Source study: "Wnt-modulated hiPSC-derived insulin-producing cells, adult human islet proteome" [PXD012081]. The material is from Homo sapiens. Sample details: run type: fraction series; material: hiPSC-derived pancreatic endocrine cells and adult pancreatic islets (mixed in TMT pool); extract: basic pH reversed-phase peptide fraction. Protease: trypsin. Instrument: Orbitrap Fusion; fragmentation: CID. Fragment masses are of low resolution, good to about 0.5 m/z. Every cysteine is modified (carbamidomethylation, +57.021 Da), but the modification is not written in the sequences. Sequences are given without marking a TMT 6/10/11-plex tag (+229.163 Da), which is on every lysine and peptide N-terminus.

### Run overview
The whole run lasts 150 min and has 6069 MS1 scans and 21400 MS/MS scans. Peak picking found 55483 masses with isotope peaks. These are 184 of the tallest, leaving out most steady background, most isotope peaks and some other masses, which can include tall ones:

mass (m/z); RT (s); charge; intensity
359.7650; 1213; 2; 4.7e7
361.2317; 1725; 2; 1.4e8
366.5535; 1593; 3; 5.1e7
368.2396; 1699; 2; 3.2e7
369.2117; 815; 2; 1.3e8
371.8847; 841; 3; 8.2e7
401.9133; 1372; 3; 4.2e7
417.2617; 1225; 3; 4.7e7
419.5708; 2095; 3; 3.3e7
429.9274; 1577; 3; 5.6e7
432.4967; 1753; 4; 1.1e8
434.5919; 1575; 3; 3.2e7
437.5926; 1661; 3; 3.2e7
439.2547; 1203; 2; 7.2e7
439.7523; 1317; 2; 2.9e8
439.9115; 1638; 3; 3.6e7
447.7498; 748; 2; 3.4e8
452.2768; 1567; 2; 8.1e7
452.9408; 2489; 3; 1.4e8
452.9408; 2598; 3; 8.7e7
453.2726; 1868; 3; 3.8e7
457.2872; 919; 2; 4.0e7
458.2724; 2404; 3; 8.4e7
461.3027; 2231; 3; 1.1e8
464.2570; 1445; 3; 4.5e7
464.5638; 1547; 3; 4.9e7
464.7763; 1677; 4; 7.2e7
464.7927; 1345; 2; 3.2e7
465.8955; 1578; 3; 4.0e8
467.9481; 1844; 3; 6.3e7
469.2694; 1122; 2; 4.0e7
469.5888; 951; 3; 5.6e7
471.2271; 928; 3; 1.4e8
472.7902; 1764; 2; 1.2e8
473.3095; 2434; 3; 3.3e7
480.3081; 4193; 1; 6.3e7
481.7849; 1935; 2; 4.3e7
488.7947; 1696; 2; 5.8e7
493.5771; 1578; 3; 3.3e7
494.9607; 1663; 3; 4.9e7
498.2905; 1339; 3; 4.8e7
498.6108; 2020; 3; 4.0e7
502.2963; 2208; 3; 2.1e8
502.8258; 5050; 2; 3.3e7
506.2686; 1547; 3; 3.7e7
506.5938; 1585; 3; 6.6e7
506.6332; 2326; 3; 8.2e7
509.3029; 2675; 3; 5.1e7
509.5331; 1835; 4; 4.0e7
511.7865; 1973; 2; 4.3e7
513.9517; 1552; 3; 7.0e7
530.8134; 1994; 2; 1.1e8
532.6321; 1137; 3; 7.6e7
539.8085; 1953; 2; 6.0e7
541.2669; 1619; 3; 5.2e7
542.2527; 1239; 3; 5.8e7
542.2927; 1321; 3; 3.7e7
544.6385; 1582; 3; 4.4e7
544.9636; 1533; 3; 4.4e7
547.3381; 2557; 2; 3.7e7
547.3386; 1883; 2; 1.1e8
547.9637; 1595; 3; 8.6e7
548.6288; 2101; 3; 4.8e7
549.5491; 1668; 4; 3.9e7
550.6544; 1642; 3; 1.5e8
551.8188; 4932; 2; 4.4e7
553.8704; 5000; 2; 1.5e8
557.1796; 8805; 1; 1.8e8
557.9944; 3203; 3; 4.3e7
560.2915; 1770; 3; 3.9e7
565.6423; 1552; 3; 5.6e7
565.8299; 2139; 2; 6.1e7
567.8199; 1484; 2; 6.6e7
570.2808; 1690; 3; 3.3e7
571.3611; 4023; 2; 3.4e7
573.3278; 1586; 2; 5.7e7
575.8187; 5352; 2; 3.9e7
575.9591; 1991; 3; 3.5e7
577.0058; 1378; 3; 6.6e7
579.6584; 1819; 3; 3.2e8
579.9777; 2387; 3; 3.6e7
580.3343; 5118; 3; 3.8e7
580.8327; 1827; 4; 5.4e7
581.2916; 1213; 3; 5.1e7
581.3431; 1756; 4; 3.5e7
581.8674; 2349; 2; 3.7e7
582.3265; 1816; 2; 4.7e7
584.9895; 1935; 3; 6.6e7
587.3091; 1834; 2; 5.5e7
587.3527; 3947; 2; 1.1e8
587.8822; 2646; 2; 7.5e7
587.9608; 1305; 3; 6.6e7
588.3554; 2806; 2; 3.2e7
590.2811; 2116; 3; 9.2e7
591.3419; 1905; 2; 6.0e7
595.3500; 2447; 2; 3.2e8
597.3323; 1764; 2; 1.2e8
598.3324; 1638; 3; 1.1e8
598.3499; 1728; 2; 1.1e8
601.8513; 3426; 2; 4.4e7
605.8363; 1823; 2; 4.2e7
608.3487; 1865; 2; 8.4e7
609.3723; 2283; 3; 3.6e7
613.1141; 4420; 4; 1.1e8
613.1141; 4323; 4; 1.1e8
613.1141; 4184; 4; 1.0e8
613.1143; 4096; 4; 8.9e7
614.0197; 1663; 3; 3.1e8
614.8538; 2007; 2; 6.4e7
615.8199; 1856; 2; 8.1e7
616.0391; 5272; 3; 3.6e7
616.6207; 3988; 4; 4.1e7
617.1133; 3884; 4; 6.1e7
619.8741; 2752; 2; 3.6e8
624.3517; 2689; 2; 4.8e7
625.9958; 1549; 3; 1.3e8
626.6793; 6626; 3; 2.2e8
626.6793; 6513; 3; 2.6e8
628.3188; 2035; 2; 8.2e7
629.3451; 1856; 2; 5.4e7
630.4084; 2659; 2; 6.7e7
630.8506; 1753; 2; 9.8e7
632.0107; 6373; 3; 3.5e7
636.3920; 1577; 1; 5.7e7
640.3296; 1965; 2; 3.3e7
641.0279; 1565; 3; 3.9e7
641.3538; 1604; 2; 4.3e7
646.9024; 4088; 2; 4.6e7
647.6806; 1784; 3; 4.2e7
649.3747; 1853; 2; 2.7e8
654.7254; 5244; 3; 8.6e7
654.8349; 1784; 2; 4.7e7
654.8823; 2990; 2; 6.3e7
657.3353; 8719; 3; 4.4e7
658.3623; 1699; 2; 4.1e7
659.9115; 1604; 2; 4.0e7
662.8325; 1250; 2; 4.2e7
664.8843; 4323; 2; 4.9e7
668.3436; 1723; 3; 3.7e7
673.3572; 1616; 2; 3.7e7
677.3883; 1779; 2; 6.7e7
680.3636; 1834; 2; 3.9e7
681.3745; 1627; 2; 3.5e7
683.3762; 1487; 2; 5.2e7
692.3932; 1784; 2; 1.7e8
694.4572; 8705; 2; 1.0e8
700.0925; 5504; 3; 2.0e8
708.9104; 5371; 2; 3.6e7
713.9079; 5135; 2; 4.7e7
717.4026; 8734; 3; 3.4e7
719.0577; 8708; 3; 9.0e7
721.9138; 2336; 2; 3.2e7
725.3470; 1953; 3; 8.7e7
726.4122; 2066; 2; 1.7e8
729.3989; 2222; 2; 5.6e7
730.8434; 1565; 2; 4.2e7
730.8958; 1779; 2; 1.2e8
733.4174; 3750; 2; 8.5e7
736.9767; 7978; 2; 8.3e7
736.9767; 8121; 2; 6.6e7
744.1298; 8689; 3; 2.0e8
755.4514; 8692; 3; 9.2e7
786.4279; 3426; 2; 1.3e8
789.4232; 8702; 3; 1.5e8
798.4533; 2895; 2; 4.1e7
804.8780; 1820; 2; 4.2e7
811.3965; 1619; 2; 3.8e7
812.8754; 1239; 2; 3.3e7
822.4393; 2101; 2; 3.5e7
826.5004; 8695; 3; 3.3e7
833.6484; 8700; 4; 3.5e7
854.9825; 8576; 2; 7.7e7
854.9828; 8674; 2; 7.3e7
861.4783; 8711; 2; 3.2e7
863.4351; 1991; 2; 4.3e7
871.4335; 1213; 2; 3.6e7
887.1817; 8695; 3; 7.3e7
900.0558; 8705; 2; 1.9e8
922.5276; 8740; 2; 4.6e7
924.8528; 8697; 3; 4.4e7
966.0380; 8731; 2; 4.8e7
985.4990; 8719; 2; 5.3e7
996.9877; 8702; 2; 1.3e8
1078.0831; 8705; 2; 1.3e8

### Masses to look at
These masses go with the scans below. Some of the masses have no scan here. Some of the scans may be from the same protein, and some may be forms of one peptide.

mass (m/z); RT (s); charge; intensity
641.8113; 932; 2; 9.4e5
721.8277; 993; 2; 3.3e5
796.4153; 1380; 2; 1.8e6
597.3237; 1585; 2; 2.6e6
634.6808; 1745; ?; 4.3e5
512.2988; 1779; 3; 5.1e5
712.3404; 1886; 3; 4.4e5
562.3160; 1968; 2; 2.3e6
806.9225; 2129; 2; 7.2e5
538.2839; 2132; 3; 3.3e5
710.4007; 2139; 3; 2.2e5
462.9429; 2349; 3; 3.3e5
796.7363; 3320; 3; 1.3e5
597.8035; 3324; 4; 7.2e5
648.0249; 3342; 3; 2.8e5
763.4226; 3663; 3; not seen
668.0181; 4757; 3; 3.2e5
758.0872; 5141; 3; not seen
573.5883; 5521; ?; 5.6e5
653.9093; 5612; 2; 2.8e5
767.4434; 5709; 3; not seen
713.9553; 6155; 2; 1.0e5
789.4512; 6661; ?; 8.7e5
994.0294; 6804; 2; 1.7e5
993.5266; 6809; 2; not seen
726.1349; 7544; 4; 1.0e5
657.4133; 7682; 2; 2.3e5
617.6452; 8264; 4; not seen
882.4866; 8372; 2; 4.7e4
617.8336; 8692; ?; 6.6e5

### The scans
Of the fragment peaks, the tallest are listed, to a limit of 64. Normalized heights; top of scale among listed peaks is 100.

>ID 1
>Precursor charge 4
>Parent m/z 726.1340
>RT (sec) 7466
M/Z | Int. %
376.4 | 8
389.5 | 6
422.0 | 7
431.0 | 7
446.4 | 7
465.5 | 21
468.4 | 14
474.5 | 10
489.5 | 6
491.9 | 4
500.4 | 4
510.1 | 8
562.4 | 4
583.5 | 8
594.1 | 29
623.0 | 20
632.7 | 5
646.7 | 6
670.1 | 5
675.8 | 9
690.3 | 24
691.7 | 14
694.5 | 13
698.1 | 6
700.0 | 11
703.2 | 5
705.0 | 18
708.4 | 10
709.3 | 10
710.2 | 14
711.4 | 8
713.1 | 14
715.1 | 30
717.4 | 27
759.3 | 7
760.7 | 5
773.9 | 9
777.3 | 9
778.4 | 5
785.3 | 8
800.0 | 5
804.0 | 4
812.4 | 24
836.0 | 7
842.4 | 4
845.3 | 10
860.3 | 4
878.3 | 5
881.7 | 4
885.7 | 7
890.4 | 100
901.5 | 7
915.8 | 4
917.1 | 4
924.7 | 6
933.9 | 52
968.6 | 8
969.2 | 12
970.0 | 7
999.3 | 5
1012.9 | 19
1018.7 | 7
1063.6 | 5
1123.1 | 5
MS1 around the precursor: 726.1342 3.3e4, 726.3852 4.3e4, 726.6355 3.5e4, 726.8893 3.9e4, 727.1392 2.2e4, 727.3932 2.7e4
Ranking: unidentified

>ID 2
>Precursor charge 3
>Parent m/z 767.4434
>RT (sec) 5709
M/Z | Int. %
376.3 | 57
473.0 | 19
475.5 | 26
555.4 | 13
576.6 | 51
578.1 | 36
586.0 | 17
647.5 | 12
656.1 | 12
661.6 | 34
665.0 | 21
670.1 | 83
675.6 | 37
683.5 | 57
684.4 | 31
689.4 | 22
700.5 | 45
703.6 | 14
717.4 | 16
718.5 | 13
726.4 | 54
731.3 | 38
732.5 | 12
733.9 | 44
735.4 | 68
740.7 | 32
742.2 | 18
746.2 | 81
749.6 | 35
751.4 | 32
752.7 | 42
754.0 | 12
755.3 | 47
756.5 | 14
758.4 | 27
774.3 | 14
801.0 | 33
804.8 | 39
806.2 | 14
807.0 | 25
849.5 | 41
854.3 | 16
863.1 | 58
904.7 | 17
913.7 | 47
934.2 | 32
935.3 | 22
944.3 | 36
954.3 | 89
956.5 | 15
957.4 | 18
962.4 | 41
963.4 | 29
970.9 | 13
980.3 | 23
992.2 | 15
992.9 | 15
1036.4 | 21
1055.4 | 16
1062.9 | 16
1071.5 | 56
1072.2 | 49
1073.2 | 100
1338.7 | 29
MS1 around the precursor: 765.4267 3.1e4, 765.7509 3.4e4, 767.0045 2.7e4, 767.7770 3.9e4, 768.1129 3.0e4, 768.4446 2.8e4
Ranking:
1) SASTLCLPSVGAARPQVK | 0.99
What each peak is:
y1: 376.3
y2: 475.5
y9++: 578.1
y11++: 670.1
b5: 689.4
y4: 700.5
y12++: 726.4
b14++: 801.0
y13++: 807.0
b6 or b15++: 849.5
y14-H2O++: 854.3
y14++: 863.1
b16-H2O++ or y15-H2O++: 904.7
y15++ or b16++: 913.7
y16++: 957.4
y17++: 992.9

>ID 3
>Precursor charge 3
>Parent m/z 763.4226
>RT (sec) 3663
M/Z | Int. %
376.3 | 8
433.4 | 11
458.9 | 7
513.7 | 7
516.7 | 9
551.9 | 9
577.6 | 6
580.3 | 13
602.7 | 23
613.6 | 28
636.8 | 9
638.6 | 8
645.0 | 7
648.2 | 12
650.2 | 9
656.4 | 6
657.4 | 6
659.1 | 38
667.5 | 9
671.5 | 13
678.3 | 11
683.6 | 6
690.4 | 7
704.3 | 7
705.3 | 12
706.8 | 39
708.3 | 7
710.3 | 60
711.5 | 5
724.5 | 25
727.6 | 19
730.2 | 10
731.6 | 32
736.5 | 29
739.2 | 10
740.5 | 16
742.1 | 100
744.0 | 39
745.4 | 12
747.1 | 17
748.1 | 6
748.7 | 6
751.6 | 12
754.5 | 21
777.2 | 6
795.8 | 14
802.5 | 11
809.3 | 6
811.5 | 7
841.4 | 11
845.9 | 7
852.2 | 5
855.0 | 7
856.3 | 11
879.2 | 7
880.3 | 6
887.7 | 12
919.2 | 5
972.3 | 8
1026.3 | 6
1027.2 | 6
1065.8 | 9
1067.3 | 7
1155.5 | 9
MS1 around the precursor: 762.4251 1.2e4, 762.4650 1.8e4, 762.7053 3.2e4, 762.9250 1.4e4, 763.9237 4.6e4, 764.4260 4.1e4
Ranking:
1) LKSEGETIMSSSM(+15.99)GK | 0.99
What each peak is:
y1: 376.3
y2: 433.4
b4++: 458.9
b6++: 551.9
y3: 580.3
b7++: 602.7
b8++: 659.1
y4: 667.5
b2-NH3: 683.6
b9++: 724.5
y5-H2O: 736.5
y12++: 751.6
y5: 754.5
b11-H2O++: 802.5
b11++: 811.5
y6: 841.4
b12++: 855.0

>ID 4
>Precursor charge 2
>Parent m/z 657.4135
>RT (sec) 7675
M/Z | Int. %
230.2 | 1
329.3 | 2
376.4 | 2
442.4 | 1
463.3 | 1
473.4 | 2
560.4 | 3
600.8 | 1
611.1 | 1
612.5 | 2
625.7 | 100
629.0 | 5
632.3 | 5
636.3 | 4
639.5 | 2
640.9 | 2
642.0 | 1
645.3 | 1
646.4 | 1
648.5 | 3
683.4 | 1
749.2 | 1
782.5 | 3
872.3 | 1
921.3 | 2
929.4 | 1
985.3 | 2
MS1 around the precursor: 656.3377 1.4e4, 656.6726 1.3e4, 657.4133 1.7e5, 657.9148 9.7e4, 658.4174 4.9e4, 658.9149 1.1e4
Ranking:
1) VLGLAVM(+15.99)PLR | 0.90
What each peak is:
precursor-H2O++: 648.5
b6: 782.5

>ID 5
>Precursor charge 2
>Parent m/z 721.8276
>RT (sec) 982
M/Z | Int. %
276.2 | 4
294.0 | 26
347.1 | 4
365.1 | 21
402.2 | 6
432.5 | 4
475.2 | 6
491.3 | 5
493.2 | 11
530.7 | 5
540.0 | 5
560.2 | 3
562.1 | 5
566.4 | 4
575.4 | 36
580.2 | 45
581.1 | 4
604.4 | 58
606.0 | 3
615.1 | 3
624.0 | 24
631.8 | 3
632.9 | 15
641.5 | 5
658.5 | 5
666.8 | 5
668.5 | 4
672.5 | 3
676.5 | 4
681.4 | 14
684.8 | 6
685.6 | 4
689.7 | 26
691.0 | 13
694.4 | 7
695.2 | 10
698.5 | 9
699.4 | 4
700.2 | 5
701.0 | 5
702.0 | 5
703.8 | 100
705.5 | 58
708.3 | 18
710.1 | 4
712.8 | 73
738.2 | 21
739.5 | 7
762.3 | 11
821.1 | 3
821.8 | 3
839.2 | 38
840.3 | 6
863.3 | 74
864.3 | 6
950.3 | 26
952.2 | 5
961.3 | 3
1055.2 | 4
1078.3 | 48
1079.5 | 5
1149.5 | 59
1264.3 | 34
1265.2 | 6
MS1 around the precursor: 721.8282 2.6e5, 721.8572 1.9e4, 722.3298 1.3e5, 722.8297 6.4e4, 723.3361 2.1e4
Ranking:
1) NM(+15.99)ITGTSQADC | 0.99
What each peak is:
y2: 294.0
y3-H2O: 347.1
y3: 365.1
y4-H2O: 475.2
b2: 491.3
y4: 493.2
y5-H2O: 562.1
y5: 580.2
y5 M+1: 581.1
b3: 604.4
y6: 681.4
b4: 705.5
precursor-H2O++: 712.8
y7: 738.2
b5: 762.3
y8: 839.2
y8 M+1: 840.3
b6: 863.3
b6 M+1: 864.3
b7: 950.3
y9: 952.2
b8: 1078.3
b9: 1149.5
b10: 1264.3
b10 M+1: 1265.2

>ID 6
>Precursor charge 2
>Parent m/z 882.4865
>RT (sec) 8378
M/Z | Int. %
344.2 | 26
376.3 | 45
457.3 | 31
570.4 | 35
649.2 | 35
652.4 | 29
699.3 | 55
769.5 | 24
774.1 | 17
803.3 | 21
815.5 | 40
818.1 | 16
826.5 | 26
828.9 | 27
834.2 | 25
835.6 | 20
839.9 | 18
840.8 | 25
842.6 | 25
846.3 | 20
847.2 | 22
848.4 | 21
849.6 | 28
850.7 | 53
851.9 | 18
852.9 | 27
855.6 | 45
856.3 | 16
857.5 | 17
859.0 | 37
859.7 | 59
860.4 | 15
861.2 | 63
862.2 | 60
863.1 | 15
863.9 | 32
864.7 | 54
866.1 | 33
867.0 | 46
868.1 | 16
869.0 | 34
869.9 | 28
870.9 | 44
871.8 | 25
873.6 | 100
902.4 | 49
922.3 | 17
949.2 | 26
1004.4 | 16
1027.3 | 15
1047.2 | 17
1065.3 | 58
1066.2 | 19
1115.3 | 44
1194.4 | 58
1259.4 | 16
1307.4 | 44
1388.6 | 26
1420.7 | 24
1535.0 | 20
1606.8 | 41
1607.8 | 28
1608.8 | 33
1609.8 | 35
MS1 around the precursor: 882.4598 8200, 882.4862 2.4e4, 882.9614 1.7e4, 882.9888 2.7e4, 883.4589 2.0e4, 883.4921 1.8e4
Ranking:
1) NLLEYSYFEK | 0.99
What each peak is:
b1: 344.2
y1: 376.3
b2: 457.3
b3: 570.4
y3: 652.4
b4: 699.3
y4: 815.5
precursor-H2O++: 873.6
y5: 902.4
b6: 949.2
y6: 1065.3
y6 M+1: 1066.2
y7: 1194.4
b8: 1259.4
y8: 1307.4
b9: 1388.6
y9: 1420.7

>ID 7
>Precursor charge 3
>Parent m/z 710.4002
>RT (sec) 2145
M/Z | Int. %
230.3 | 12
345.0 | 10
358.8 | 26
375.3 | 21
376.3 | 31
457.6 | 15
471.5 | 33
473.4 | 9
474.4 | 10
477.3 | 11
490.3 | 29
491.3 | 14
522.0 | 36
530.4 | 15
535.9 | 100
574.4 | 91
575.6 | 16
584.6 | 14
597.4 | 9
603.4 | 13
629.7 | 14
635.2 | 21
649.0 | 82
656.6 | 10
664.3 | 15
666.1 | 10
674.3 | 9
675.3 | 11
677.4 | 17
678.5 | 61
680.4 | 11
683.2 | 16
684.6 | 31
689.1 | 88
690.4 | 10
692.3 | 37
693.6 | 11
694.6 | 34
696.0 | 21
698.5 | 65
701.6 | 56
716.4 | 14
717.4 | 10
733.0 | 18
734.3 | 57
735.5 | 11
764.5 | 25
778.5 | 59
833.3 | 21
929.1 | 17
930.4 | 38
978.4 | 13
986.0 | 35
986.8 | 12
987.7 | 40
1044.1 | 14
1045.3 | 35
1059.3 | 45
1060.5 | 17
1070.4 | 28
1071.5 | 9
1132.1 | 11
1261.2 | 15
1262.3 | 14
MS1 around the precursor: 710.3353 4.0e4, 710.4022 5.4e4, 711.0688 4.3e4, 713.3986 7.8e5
Ranking:
1) KEPQEPEVCPTK | 0.99
What each peak is:
b2++: 358.8
y1: 376.3
b4++: 471.5
y2: 477.3
y7++: 530.4
b5++: 535.9
y3: 574.4
b6++: 584.6
b7++: 649.0
b8++: 698.5
b2: 716.4
y4: 734.3
y4 M+1: 735.5
b9++: 778.5
y5: 833.3
y7: 1059.3
b5: 1070.4
b5 M+1: 1071.5

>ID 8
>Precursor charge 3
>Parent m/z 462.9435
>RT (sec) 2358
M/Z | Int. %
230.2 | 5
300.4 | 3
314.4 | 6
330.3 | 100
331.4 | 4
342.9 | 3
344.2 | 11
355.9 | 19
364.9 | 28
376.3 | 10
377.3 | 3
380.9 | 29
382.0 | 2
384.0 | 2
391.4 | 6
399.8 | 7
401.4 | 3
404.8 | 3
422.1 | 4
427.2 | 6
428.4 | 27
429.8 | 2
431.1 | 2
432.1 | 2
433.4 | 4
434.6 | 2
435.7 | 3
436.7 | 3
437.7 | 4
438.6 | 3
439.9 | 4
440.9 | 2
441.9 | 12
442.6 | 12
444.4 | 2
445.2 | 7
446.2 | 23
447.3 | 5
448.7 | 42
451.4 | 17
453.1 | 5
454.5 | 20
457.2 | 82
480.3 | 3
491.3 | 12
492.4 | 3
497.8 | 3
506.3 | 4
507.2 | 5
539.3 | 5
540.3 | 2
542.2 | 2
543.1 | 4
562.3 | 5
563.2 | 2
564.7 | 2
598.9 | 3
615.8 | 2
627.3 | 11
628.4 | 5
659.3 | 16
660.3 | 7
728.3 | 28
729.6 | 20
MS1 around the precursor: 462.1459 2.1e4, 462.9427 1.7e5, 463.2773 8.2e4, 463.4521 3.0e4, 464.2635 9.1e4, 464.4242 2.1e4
Ranking:
1) HLFTPADK | 0.99
What each peak is:
y4++: 330.3
b4-H2O++: 355.9
b4++: 364.9
y1: 376.3
y1 M+1: 377.3
y5++: 380.9
b6++: 448.7
y6++: 454.5
precursor-H2O+++: 457.2
b2: 480.3
y2: 491.3
y2 M+1: 492.4
y3: 562.3
y3 M+1: 563.2
b3: 627.3
b3 M+1: 628.4
y4: 659.3
y4 M+1: 660.3
b4: 728.3

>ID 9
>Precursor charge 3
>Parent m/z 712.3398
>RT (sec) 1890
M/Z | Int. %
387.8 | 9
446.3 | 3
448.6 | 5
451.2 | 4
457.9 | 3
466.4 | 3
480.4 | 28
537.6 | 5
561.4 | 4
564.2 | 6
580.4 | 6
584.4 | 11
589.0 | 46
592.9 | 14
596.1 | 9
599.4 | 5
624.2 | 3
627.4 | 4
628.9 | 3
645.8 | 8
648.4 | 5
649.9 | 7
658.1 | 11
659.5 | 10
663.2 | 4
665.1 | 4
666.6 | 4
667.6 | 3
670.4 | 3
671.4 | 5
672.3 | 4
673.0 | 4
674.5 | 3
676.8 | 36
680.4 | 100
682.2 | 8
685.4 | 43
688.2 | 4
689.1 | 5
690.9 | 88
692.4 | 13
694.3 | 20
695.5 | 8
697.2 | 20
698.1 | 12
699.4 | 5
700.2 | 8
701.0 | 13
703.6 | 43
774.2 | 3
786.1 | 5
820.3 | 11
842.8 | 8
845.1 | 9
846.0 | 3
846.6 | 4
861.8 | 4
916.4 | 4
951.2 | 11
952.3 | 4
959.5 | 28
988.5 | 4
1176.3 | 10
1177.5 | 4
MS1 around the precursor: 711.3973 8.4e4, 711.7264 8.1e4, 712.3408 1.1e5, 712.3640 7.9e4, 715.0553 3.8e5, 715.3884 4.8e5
Ranking:
1) HMIM(+31.99)ANPQMQQLM(+15.99)ER | 0.50
2) HM(+31.99)IMANPQMQQLM(+15.99)ER | 0.40
What each peak is (best match):
b4++: 387.8
y3: 451.2
b6++: 480.4
y4: 564.2
y9++: 589.0
b8++: 592.9
y10++: 645.8
b9++: 658.1
y5: 692.4
b4: 774.2
y6: 820.3
b12++: 842.8
b5: 845.1
b5 M+1: 846.0
b13++: 916.4
y7: 951.2
y7 M+1: 952.3
b6: 959.5
y9: 1176.3

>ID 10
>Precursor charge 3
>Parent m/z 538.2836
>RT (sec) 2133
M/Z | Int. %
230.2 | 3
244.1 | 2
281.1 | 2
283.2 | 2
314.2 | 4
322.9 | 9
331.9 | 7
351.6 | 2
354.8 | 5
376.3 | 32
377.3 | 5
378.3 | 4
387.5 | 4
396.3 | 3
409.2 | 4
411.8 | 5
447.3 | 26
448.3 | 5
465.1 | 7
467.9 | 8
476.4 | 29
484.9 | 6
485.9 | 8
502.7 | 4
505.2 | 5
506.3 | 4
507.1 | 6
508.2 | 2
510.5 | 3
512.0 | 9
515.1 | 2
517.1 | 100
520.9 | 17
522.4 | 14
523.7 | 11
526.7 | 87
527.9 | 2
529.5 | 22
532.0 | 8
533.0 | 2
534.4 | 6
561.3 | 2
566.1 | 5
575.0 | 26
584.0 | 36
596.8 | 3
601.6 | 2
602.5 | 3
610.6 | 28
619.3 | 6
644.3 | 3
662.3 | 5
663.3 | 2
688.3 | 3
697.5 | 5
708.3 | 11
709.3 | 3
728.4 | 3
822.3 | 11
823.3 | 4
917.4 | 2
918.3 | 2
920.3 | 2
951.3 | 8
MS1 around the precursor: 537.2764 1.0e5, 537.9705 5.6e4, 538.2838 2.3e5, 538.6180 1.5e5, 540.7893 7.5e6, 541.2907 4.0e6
Ranking:
1) EYWNEQSAK | 0.99
What each peak is:
y4-H2O++: 322.9
y4++: 331.9
y1: 376.3
y1 M+1: 377.3
y5++: 396.3
y2: 447.3
y2 M+1: 448.3
b5++: 476.4
b2: 522.4
y3: 534.4
b7-H2O++: 575.0
b7++: 584.0
b8-H2O++: 610.6
y4: 662.3
y4 M+1: 663.3
b3: 708.3
b3 M+1: 709.3
b4: 822.3
b4 M+1: 823.3

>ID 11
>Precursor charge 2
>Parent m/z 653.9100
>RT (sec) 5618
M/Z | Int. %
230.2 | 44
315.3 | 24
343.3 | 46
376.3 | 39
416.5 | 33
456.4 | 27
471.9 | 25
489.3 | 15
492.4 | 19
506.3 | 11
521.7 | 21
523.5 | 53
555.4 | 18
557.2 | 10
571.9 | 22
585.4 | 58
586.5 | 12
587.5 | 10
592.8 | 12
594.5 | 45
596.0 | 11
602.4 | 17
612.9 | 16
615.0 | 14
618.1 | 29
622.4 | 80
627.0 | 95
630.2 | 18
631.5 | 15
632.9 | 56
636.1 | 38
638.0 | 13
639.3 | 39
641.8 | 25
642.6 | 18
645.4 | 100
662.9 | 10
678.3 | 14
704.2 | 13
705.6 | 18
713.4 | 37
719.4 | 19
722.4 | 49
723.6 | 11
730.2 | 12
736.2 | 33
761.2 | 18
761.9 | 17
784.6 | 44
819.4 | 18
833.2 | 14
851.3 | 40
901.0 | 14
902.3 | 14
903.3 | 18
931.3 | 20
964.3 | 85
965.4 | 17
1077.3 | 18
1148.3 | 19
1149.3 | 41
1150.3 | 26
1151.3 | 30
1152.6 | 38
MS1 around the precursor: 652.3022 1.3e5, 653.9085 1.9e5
Ranking:
1) ILEQAFK | 0.99
What each peak is:
a1: 315.3
b1: 343.3
y1: 376.3
b2: 456.4
y2-NH3: 506.3
y2: 523.5
b3: 585.4
b3 M+1: 586.5
y3: 594.5
b4: 713.4
y4: 722.4
b5: 784.6
y5: 851.3

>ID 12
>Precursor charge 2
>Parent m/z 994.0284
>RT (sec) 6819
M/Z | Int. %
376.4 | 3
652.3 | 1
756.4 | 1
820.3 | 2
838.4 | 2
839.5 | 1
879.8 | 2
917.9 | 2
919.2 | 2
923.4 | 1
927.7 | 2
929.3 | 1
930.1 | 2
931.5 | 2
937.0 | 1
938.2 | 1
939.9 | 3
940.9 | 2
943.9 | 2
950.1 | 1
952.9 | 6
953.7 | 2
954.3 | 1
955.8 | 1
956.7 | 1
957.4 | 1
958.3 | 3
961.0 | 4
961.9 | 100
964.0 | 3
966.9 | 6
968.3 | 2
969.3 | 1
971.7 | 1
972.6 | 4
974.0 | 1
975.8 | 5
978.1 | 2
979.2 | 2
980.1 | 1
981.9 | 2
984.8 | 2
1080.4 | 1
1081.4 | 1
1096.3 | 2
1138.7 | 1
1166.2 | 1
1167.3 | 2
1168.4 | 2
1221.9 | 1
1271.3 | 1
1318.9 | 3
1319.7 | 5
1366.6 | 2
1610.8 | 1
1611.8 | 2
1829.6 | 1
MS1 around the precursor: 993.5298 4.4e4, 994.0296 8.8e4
Ranking:
1) M(+15.99)MLAQAQESVFEK via the M+1 peak | 0.25
2) MM(+15.99)LAQAQESVFEK via the M+1 peak | 0.05
What each peak is (best match):
y1: 376.4

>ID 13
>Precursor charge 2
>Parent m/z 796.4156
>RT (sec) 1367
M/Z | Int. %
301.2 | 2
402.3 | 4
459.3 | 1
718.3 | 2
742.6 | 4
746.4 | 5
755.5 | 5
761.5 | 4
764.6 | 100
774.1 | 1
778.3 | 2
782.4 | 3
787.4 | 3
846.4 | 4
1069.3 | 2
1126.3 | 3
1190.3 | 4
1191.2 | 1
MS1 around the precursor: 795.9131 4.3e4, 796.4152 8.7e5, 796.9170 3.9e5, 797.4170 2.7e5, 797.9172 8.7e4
Ranking:
1) ATPSCPPEM(+15.99)K | 0.90
What each peak is:
b1: 301.2
b2: 402.3
a5: 718.3
b5: 746.4
precursor-H2O++: 787.4
y5: 846.4

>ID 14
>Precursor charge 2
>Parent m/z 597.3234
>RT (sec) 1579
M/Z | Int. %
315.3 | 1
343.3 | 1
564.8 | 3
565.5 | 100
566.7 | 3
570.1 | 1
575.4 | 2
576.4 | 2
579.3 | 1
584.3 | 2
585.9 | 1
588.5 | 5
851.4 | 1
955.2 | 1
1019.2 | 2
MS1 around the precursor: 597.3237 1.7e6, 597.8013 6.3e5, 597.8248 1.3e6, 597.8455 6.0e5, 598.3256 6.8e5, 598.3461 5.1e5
Ranking:
1) IM(+15.99)EVTAER | 0.85
What each peak is:
a1: 315.3
b1: 343.3
y5: 575.4
precursor-H2O++: 588.5

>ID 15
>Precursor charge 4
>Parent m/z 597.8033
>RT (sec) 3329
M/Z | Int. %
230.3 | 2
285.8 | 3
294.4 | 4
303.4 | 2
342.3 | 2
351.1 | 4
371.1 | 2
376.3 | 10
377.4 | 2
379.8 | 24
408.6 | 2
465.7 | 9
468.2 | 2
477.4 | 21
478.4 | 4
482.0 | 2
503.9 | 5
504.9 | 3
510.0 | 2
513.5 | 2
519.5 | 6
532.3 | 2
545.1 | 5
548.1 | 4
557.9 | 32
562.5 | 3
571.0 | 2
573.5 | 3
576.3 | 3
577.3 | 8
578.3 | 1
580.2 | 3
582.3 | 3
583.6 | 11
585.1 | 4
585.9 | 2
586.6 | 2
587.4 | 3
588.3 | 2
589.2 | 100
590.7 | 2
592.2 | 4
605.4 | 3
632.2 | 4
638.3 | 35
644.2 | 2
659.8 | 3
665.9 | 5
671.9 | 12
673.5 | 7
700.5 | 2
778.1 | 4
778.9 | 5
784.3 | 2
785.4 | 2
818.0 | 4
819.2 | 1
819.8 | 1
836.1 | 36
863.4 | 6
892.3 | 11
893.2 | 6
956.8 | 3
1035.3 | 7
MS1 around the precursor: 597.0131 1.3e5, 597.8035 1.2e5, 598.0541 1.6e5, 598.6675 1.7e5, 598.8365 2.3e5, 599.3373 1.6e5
Ranking:
1) FHM(+15.99)DSETHDPIDLQTK | 0.99
What each peak is:
y1: 376.3
b4-H2O++: 379.8
y2: 477.4
y2 M+1: 478.4
b12+++: 557.9
y8++: 580.2
y3-H2O: 587.4
y3: 605.4
b14+++: 638.3
b9++: 673.5
y4-H2O: 700.5
b12++: 836.1
b5: 863.4
b13++: 892.3

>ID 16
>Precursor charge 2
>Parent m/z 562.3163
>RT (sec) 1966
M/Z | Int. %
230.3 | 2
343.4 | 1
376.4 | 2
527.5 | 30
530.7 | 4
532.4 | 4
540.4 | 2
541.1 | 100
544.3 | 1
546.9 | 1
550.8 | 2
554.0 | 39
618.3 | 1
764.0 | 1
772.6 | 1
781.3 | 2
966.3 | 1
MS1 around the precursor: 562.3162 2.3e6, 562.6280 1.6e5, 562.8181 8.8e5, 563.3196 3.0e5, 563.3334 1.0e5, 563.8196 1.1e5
Ranking:
1) IHPGM(+15.99)APR | 0.75
What each peak is: none

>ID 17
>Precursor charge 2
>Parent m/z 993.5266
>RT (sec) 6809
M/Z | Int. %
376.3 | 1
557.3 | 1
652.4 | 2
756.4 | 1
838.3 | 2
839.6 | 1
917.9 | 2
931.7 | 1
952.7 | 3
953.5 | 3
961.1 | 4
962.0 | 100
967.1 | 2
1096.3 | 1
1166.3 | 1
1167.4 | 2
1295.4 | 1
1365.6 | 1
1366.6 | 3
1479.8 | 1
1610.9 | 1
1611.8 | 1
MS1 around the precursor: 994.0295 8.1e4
Ranking:
1) M(+15.99)MLAQAQESVFEK | 0.65
2) MM(+15.99)LAQAQESVFEK | 0.25
What each peak is (best match):
y3: 652.4
y5: 838.3
y6: 967.1

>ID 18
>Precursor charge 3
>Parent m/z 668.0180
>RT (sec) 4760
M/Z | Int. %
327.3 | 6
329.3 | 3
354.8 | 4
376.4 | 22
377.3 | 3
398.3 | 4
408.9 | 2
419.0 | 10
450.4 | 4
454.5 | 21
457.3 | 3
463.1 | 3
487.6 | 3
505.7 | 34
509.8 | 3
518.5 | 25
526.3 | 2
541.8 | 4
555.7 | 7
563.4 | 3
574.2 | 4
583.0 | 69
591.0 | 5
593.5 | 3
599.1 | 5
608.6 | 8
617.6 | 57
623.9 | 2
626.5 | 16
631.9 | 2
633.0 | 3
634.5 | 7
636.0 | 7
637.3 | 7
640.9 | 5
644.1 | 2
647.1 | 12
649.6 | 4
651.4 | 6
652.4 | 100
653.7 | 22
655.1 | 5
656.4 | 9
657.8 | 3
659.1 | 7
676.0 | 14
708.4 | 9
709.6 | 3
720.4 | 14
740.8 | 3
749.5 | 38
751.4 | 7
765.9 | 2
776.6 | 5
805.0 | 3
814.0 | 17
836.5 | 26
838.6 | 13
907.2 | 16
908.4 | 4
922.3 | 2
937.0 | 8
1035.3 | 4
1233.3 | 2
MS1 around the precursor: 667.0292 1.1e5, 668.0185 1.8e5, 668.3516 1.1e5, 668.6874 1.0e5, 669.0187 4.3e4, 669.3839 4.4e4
Ranking:
1) M(+15.99)M(+15.99)LAQAQESVFEK | 0.99
What each peak is:
y1: 376.4
b6++: 454.5
b7++: 518.5
b8++: 583.0
b9-H2O++: 617.6
b9++: 626.5
y3-H2O: 634.5
b3: 637.3
y3: 652.4
b10++: 676.0
b4: 708.4
b11++: 749.5
b5: 836.5
y5: 838.6

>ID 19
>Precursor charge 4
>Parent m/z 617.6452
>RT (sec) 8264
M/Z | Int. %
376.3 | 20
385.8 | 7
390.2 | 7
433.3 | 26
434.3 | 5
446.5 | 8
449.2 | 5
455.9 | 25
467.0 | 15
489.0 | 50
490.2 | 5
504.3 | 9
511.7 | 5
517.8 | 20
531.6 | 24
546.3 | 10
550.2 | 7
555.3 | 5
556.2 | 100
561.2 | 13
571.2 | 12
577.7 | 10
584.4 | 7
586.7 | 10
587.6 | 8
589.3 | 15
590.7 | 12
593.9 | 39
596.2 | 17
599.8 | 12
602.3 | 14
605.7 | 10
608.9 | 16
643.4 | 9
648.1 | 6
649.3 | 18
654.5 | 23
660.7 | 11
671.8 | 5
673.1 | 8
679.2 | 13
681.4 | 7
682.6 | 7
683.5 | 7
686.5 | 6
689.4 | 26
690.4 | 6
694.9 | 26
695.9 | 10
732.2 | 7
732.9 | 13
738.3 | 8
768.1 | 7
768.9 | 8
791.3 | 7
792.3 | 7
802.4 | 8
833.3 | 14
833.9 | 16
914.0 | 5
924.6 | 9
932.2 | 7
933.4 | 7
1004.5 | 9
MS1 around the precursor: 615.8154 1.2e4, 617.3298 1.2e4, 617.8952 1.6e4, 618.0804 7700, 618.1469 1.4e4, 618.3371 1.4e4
Ranking:
1) KKPLPLVSDLSLVQSR | 0.99
What each peak is:
y3: 390.2
y4: 489.0
b9+++: 556.2
y5-H2O: 584.4
b10+++: 593.9
y5: 602.3
y11++: 608.9
b12+++: 660.7
y6: 689.4
y6 M+1: 690.4
y7: 802.4
b9++: 833.9
y9: 1004.5

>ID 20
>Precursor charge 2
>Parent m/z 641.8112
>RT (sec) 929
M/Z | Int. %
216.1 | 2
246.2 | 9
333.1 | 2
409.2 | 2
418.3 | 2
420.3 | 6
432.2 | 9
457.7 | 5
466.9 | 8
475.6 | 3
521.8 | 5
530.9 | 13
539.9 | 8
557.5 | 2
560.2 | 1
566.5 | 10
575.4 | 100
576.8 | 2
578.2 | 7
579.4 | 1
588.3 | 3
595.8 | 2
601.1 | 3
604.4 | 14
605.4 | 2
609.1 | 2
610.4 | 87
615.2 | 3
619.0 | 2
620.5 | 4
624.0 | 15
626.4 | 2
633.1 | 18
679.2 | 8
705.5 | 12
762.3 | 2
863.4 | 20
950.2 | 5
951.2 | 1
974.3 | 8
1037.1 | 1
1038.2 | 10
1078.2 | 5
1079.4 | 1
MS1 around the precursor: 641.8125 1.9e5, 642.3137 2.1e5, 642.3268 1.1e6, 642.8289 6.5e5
Compared with scan 5, this peptide measures about 160.03 Da lighter. Recurring here: scan 5's b3, b4, b5, b6 and b7. Shifted by that mass: scan 5's y4 to 333.1 (y3 here), y5 to 420.3 (y4 here), y7 to 578.2 (y6 here), y8 to 679.2 (y7 here).
Ranking:
1) NM(+15.99)ITGTSQAD | 0.99
What each peak is:
y3: 333.1
y4: 420.3
y6: 578.2
y6 M+1: 579.4
b3: 604.4
b3 M+1: 605.4
precursor-H2O++: 633.1
y7: 679.2
b4: 705.5
b5: 762.3
b6: 863.4
b7: 950.2
b7 M+1: 951.2

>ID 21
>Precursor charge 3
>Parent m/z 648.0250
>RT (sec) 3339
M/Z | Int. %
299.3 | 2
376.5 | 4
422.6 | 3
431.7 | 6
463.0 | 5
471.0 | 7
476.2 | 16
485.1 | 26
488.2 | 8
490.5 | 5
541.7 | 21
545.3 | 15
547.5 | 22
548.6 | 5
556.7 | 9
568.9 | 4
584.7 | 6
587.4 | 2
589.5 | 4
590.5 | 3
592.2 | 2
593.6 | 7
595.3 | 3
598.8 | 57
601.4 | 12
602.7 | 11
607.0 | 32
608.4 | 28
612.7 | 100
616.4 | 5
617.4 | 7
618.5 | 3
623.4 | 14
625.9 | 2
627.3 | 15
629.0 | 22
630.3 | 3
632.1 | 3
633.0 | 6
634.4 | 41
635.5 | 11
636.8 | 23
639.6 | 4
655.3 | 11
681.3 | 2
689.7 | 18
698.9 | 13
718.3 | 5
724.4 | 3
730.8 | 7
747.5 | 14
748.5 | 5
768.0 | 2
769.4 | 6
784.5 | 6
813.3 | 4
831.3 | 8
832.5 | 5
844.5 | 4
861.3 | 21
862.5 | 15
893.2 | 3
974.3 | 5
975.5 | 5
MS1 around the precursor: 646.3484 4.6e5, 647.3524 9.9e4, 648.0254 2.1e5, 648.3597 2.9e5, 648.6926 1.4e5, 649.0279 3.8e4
Ranking:
1) CP(+15.99)NLTHLNLSGNK | 0.70
What each peak is:
b2-H2O or b6++: 485.1
b7++: 541.7
y3 or y8-H2O++: 547.5
y8++: 556.7
b8++: 598.8
y9++: 607.0
y4-H2O: 616.4
y4: 634.4
y4 M+1: 635.5
y5: 747.5
y5 M+1: 748.5
b5: 831.3
y6: 861.3
y6 M+1: 862.5

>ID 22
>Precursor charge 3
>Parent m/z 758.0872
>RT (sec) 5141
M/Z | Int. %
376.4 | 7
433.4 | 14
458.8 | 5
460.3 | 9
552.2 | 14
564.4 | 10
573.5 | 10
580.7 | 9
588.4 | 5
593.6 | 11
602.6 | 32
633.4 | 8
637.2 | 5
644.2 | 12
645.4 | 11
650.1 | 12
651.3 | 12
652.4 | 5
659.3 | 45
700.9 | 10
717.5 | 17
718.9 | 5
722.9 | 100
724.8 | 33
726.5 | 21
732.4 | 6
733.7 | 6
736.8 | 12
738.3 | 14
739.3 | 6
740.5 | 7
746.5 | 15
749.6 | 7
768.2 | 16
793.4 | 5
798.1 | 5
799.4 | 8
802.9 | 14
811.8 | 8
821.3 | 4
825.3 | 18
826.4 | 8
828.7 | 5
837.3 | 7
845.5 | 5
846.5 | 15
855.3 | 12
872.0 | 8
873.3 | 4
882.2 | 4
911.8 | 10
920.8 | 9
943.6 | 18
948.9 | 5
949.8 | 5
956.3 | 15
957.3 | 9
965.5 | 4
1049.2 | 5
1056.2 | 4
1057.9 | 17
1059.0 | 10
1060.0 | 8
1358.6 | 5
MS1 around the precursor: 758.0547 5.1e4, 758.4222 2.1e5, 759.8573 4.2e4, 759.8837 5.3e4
Relative to scan 3, the neutral mass is about 16.01 Da lighter. The peaks in common include that scan's b4++, b7++, b8++, b9++, b11++ and b12++. Moved by the same mass: scan 3's y3 to 564.4, y4 to 651.3, y5 to 738.3, y6 to 825.3.
Ranking:
1) LKSEGETIMSSSMGK | 0.99
What each peak is:
b4++: 458.8
y3: 564.4
b7++: 602.6
y14+++: 644.2
y4: 651.3
y4 M+1: 652.4
b8++: 659.3
b9++: 724.8
y5: 738.3
y5 M+1: 739.3
b10++: 768.2
b11-NH3++ or b11-H2O++: 802.9
b11++: 811.8
y6: 825.3
y6 M+1: 826.4
b12++: 855.3
b13++: 920.8
b14++: 948.9
y14++: 965.5

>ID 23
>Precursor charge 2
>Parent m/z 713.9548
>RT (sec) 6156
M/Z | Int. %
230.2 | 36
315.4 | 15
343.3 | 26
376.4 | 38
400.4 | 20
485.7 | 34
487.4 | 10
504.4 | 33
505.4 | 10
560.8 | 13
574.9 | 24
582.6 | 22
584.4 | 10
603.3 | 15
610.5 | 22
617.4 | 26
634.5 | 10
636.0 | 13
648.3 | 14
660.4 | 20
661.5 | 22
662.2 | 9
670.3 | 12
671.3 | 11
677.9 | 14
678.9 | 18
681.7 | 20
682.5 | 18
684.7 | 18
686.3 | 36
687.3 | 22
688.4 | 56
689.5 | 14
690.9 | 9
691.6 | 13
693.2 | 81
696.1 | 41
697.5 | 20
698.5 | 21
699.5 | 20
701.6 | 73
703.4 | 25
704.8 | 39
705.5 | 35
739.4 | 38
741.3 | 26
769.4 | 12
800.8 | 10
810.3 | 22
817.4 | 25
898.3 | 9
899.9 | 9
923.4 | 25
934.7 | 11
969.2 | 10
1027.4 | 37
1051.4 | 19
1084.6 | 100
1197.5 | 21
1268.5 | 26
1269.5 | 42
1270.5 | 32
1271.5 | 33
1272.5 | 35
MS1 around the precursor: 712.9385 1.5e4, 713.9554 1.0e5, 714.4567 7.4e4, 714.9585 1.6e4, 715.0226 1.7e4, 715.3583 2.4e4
Ranking:
1) LGPIEAIQK | 0.99
What each peak is:
a1: 315.4
b1: 343.3
y1: 376.4
b2: 400.4
y2: 504.4
y2 M+1: 505.4
b4: 610.5
y3: 617.4
y4: 688.4
y4 M+1: 689.5
precursor-H2O++: 704.8
b5: 739.4
b6: 810.3
y5: 817.4
b7: 923.4
y7: 1027.4
y8: 1084.6

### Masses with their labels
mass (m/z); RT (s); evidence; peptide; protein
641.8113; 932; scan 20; NM(+15.99)ITGTSQAD; EEF1A1 (or a close relative)
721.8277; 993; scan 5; NM(+15.99)ITGTSQADC; EEF1A1 (or a close relative)
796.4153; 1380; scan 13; ATPSCPPEM(+15.99)K; TMEM214
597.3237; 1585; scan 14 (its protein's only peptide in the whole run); IM(+15.99)EVTAER; PHKG2 (rests on one peptide)
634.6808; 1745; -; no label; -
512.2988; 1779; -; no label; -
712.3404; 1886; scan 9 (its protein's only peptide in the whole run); HMIM(+31.99)ANPQMQQLM(+15.99)ER (site uncertain); UBQLN4 (rests on one peptide)
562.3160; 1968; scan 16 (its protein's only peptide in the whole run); IHPGM(+15.99)APR (uncertain); ITPRID1, if the peptide is right (rests on one peptide)
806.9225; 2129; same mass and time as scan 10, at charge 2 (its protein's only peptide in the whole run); EYWNEQSAK; TRAM2 (rests on one peptide)
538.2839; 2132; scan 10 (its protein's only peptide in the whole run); EYWNEQSAK; TRAM2 (rests on one peptide)
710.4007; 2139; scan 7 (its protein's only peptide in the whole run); KEPQEPEVCPTK; LCOR (rests on one peptide)
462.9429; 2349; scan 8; HLFTPADK; DIS3
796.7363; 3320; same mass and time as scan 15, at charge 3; FHM(+15.99)DSETHDPIDLQTK; DIS3
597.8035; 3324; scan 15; FHM(+15.99)DSETHDPIDLQTK; DIS3
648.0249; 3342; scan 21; CP(+15.99)NLTHLNLSGNK (uncertain); ANP32A, if the peptide is right
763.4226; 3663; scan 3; LKSEGETIMSSSM(+15.99)GK; ARCN1
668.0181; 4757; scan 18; M(+15.99)M(+15.99)LAQAQESVFEK; RHPN2
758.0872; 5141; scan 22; LKSEGETIMSSSMGK; ARCN1
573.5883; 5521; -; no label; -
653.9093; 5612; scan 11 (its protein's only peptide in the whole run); ILEQAFK; PROSER1 (rests on one peptide)
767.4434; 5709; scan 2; SASTLCLPSVGAARPQVK; RHPN2 (or a close relative)
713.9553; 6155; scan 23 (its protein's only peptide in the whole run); LGPIEAIQK; MAP3K4 (rests on one peptide)
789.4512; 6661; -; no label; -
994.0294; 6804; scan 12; M(+15.99)MLAQAQESVFEK via the M+1 peak (only a guess); RHPN2, if the peptide is right
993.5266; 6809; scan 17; M(+15.99)MLAQAQESVFEK (site uncertain); RHPN2
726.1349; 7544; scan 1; no label; -
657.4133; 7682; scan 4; VLGLAVM(+15.99)PLR; UNC13B
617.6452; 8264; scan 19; KKPLPLVSDLSLVQSR; UNC13B
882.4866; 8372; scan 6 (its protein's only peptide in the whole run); NLLEYSYFEK; ZNF738 (rests on one peptide)
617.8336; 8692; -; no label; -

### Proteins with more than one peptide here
- Scans 2, 17 and 18: 2 peptides of Rhophilin-2 (RHPN2, Q8IUC4). These scans cover residues 282-294 and 652-669 of its 686 residues. 1 of the peptides could also come from a close relative. Scan 12 may belong here too.
- Scans 4 and 19: 2 peptides of Protein unc-13 homolog B (UNC13B, O14795). These scans cover residues 422-437 and 1525-1534 of its 1591 residues.
- Scans 5 and 20: 2 peptides of Elongation factor 1-alpha 1 (EEF1A1, P68104). These scans cover residues 101-111 of its 462 residues. Each could also come from a close relative.
- Scans 8 and 15: 2 peptides of Exosome complex exonuclease RRP44 (DIS3, Q9Y2L1). These scans cover residues 371-378 and 639-654 of its 958 residues.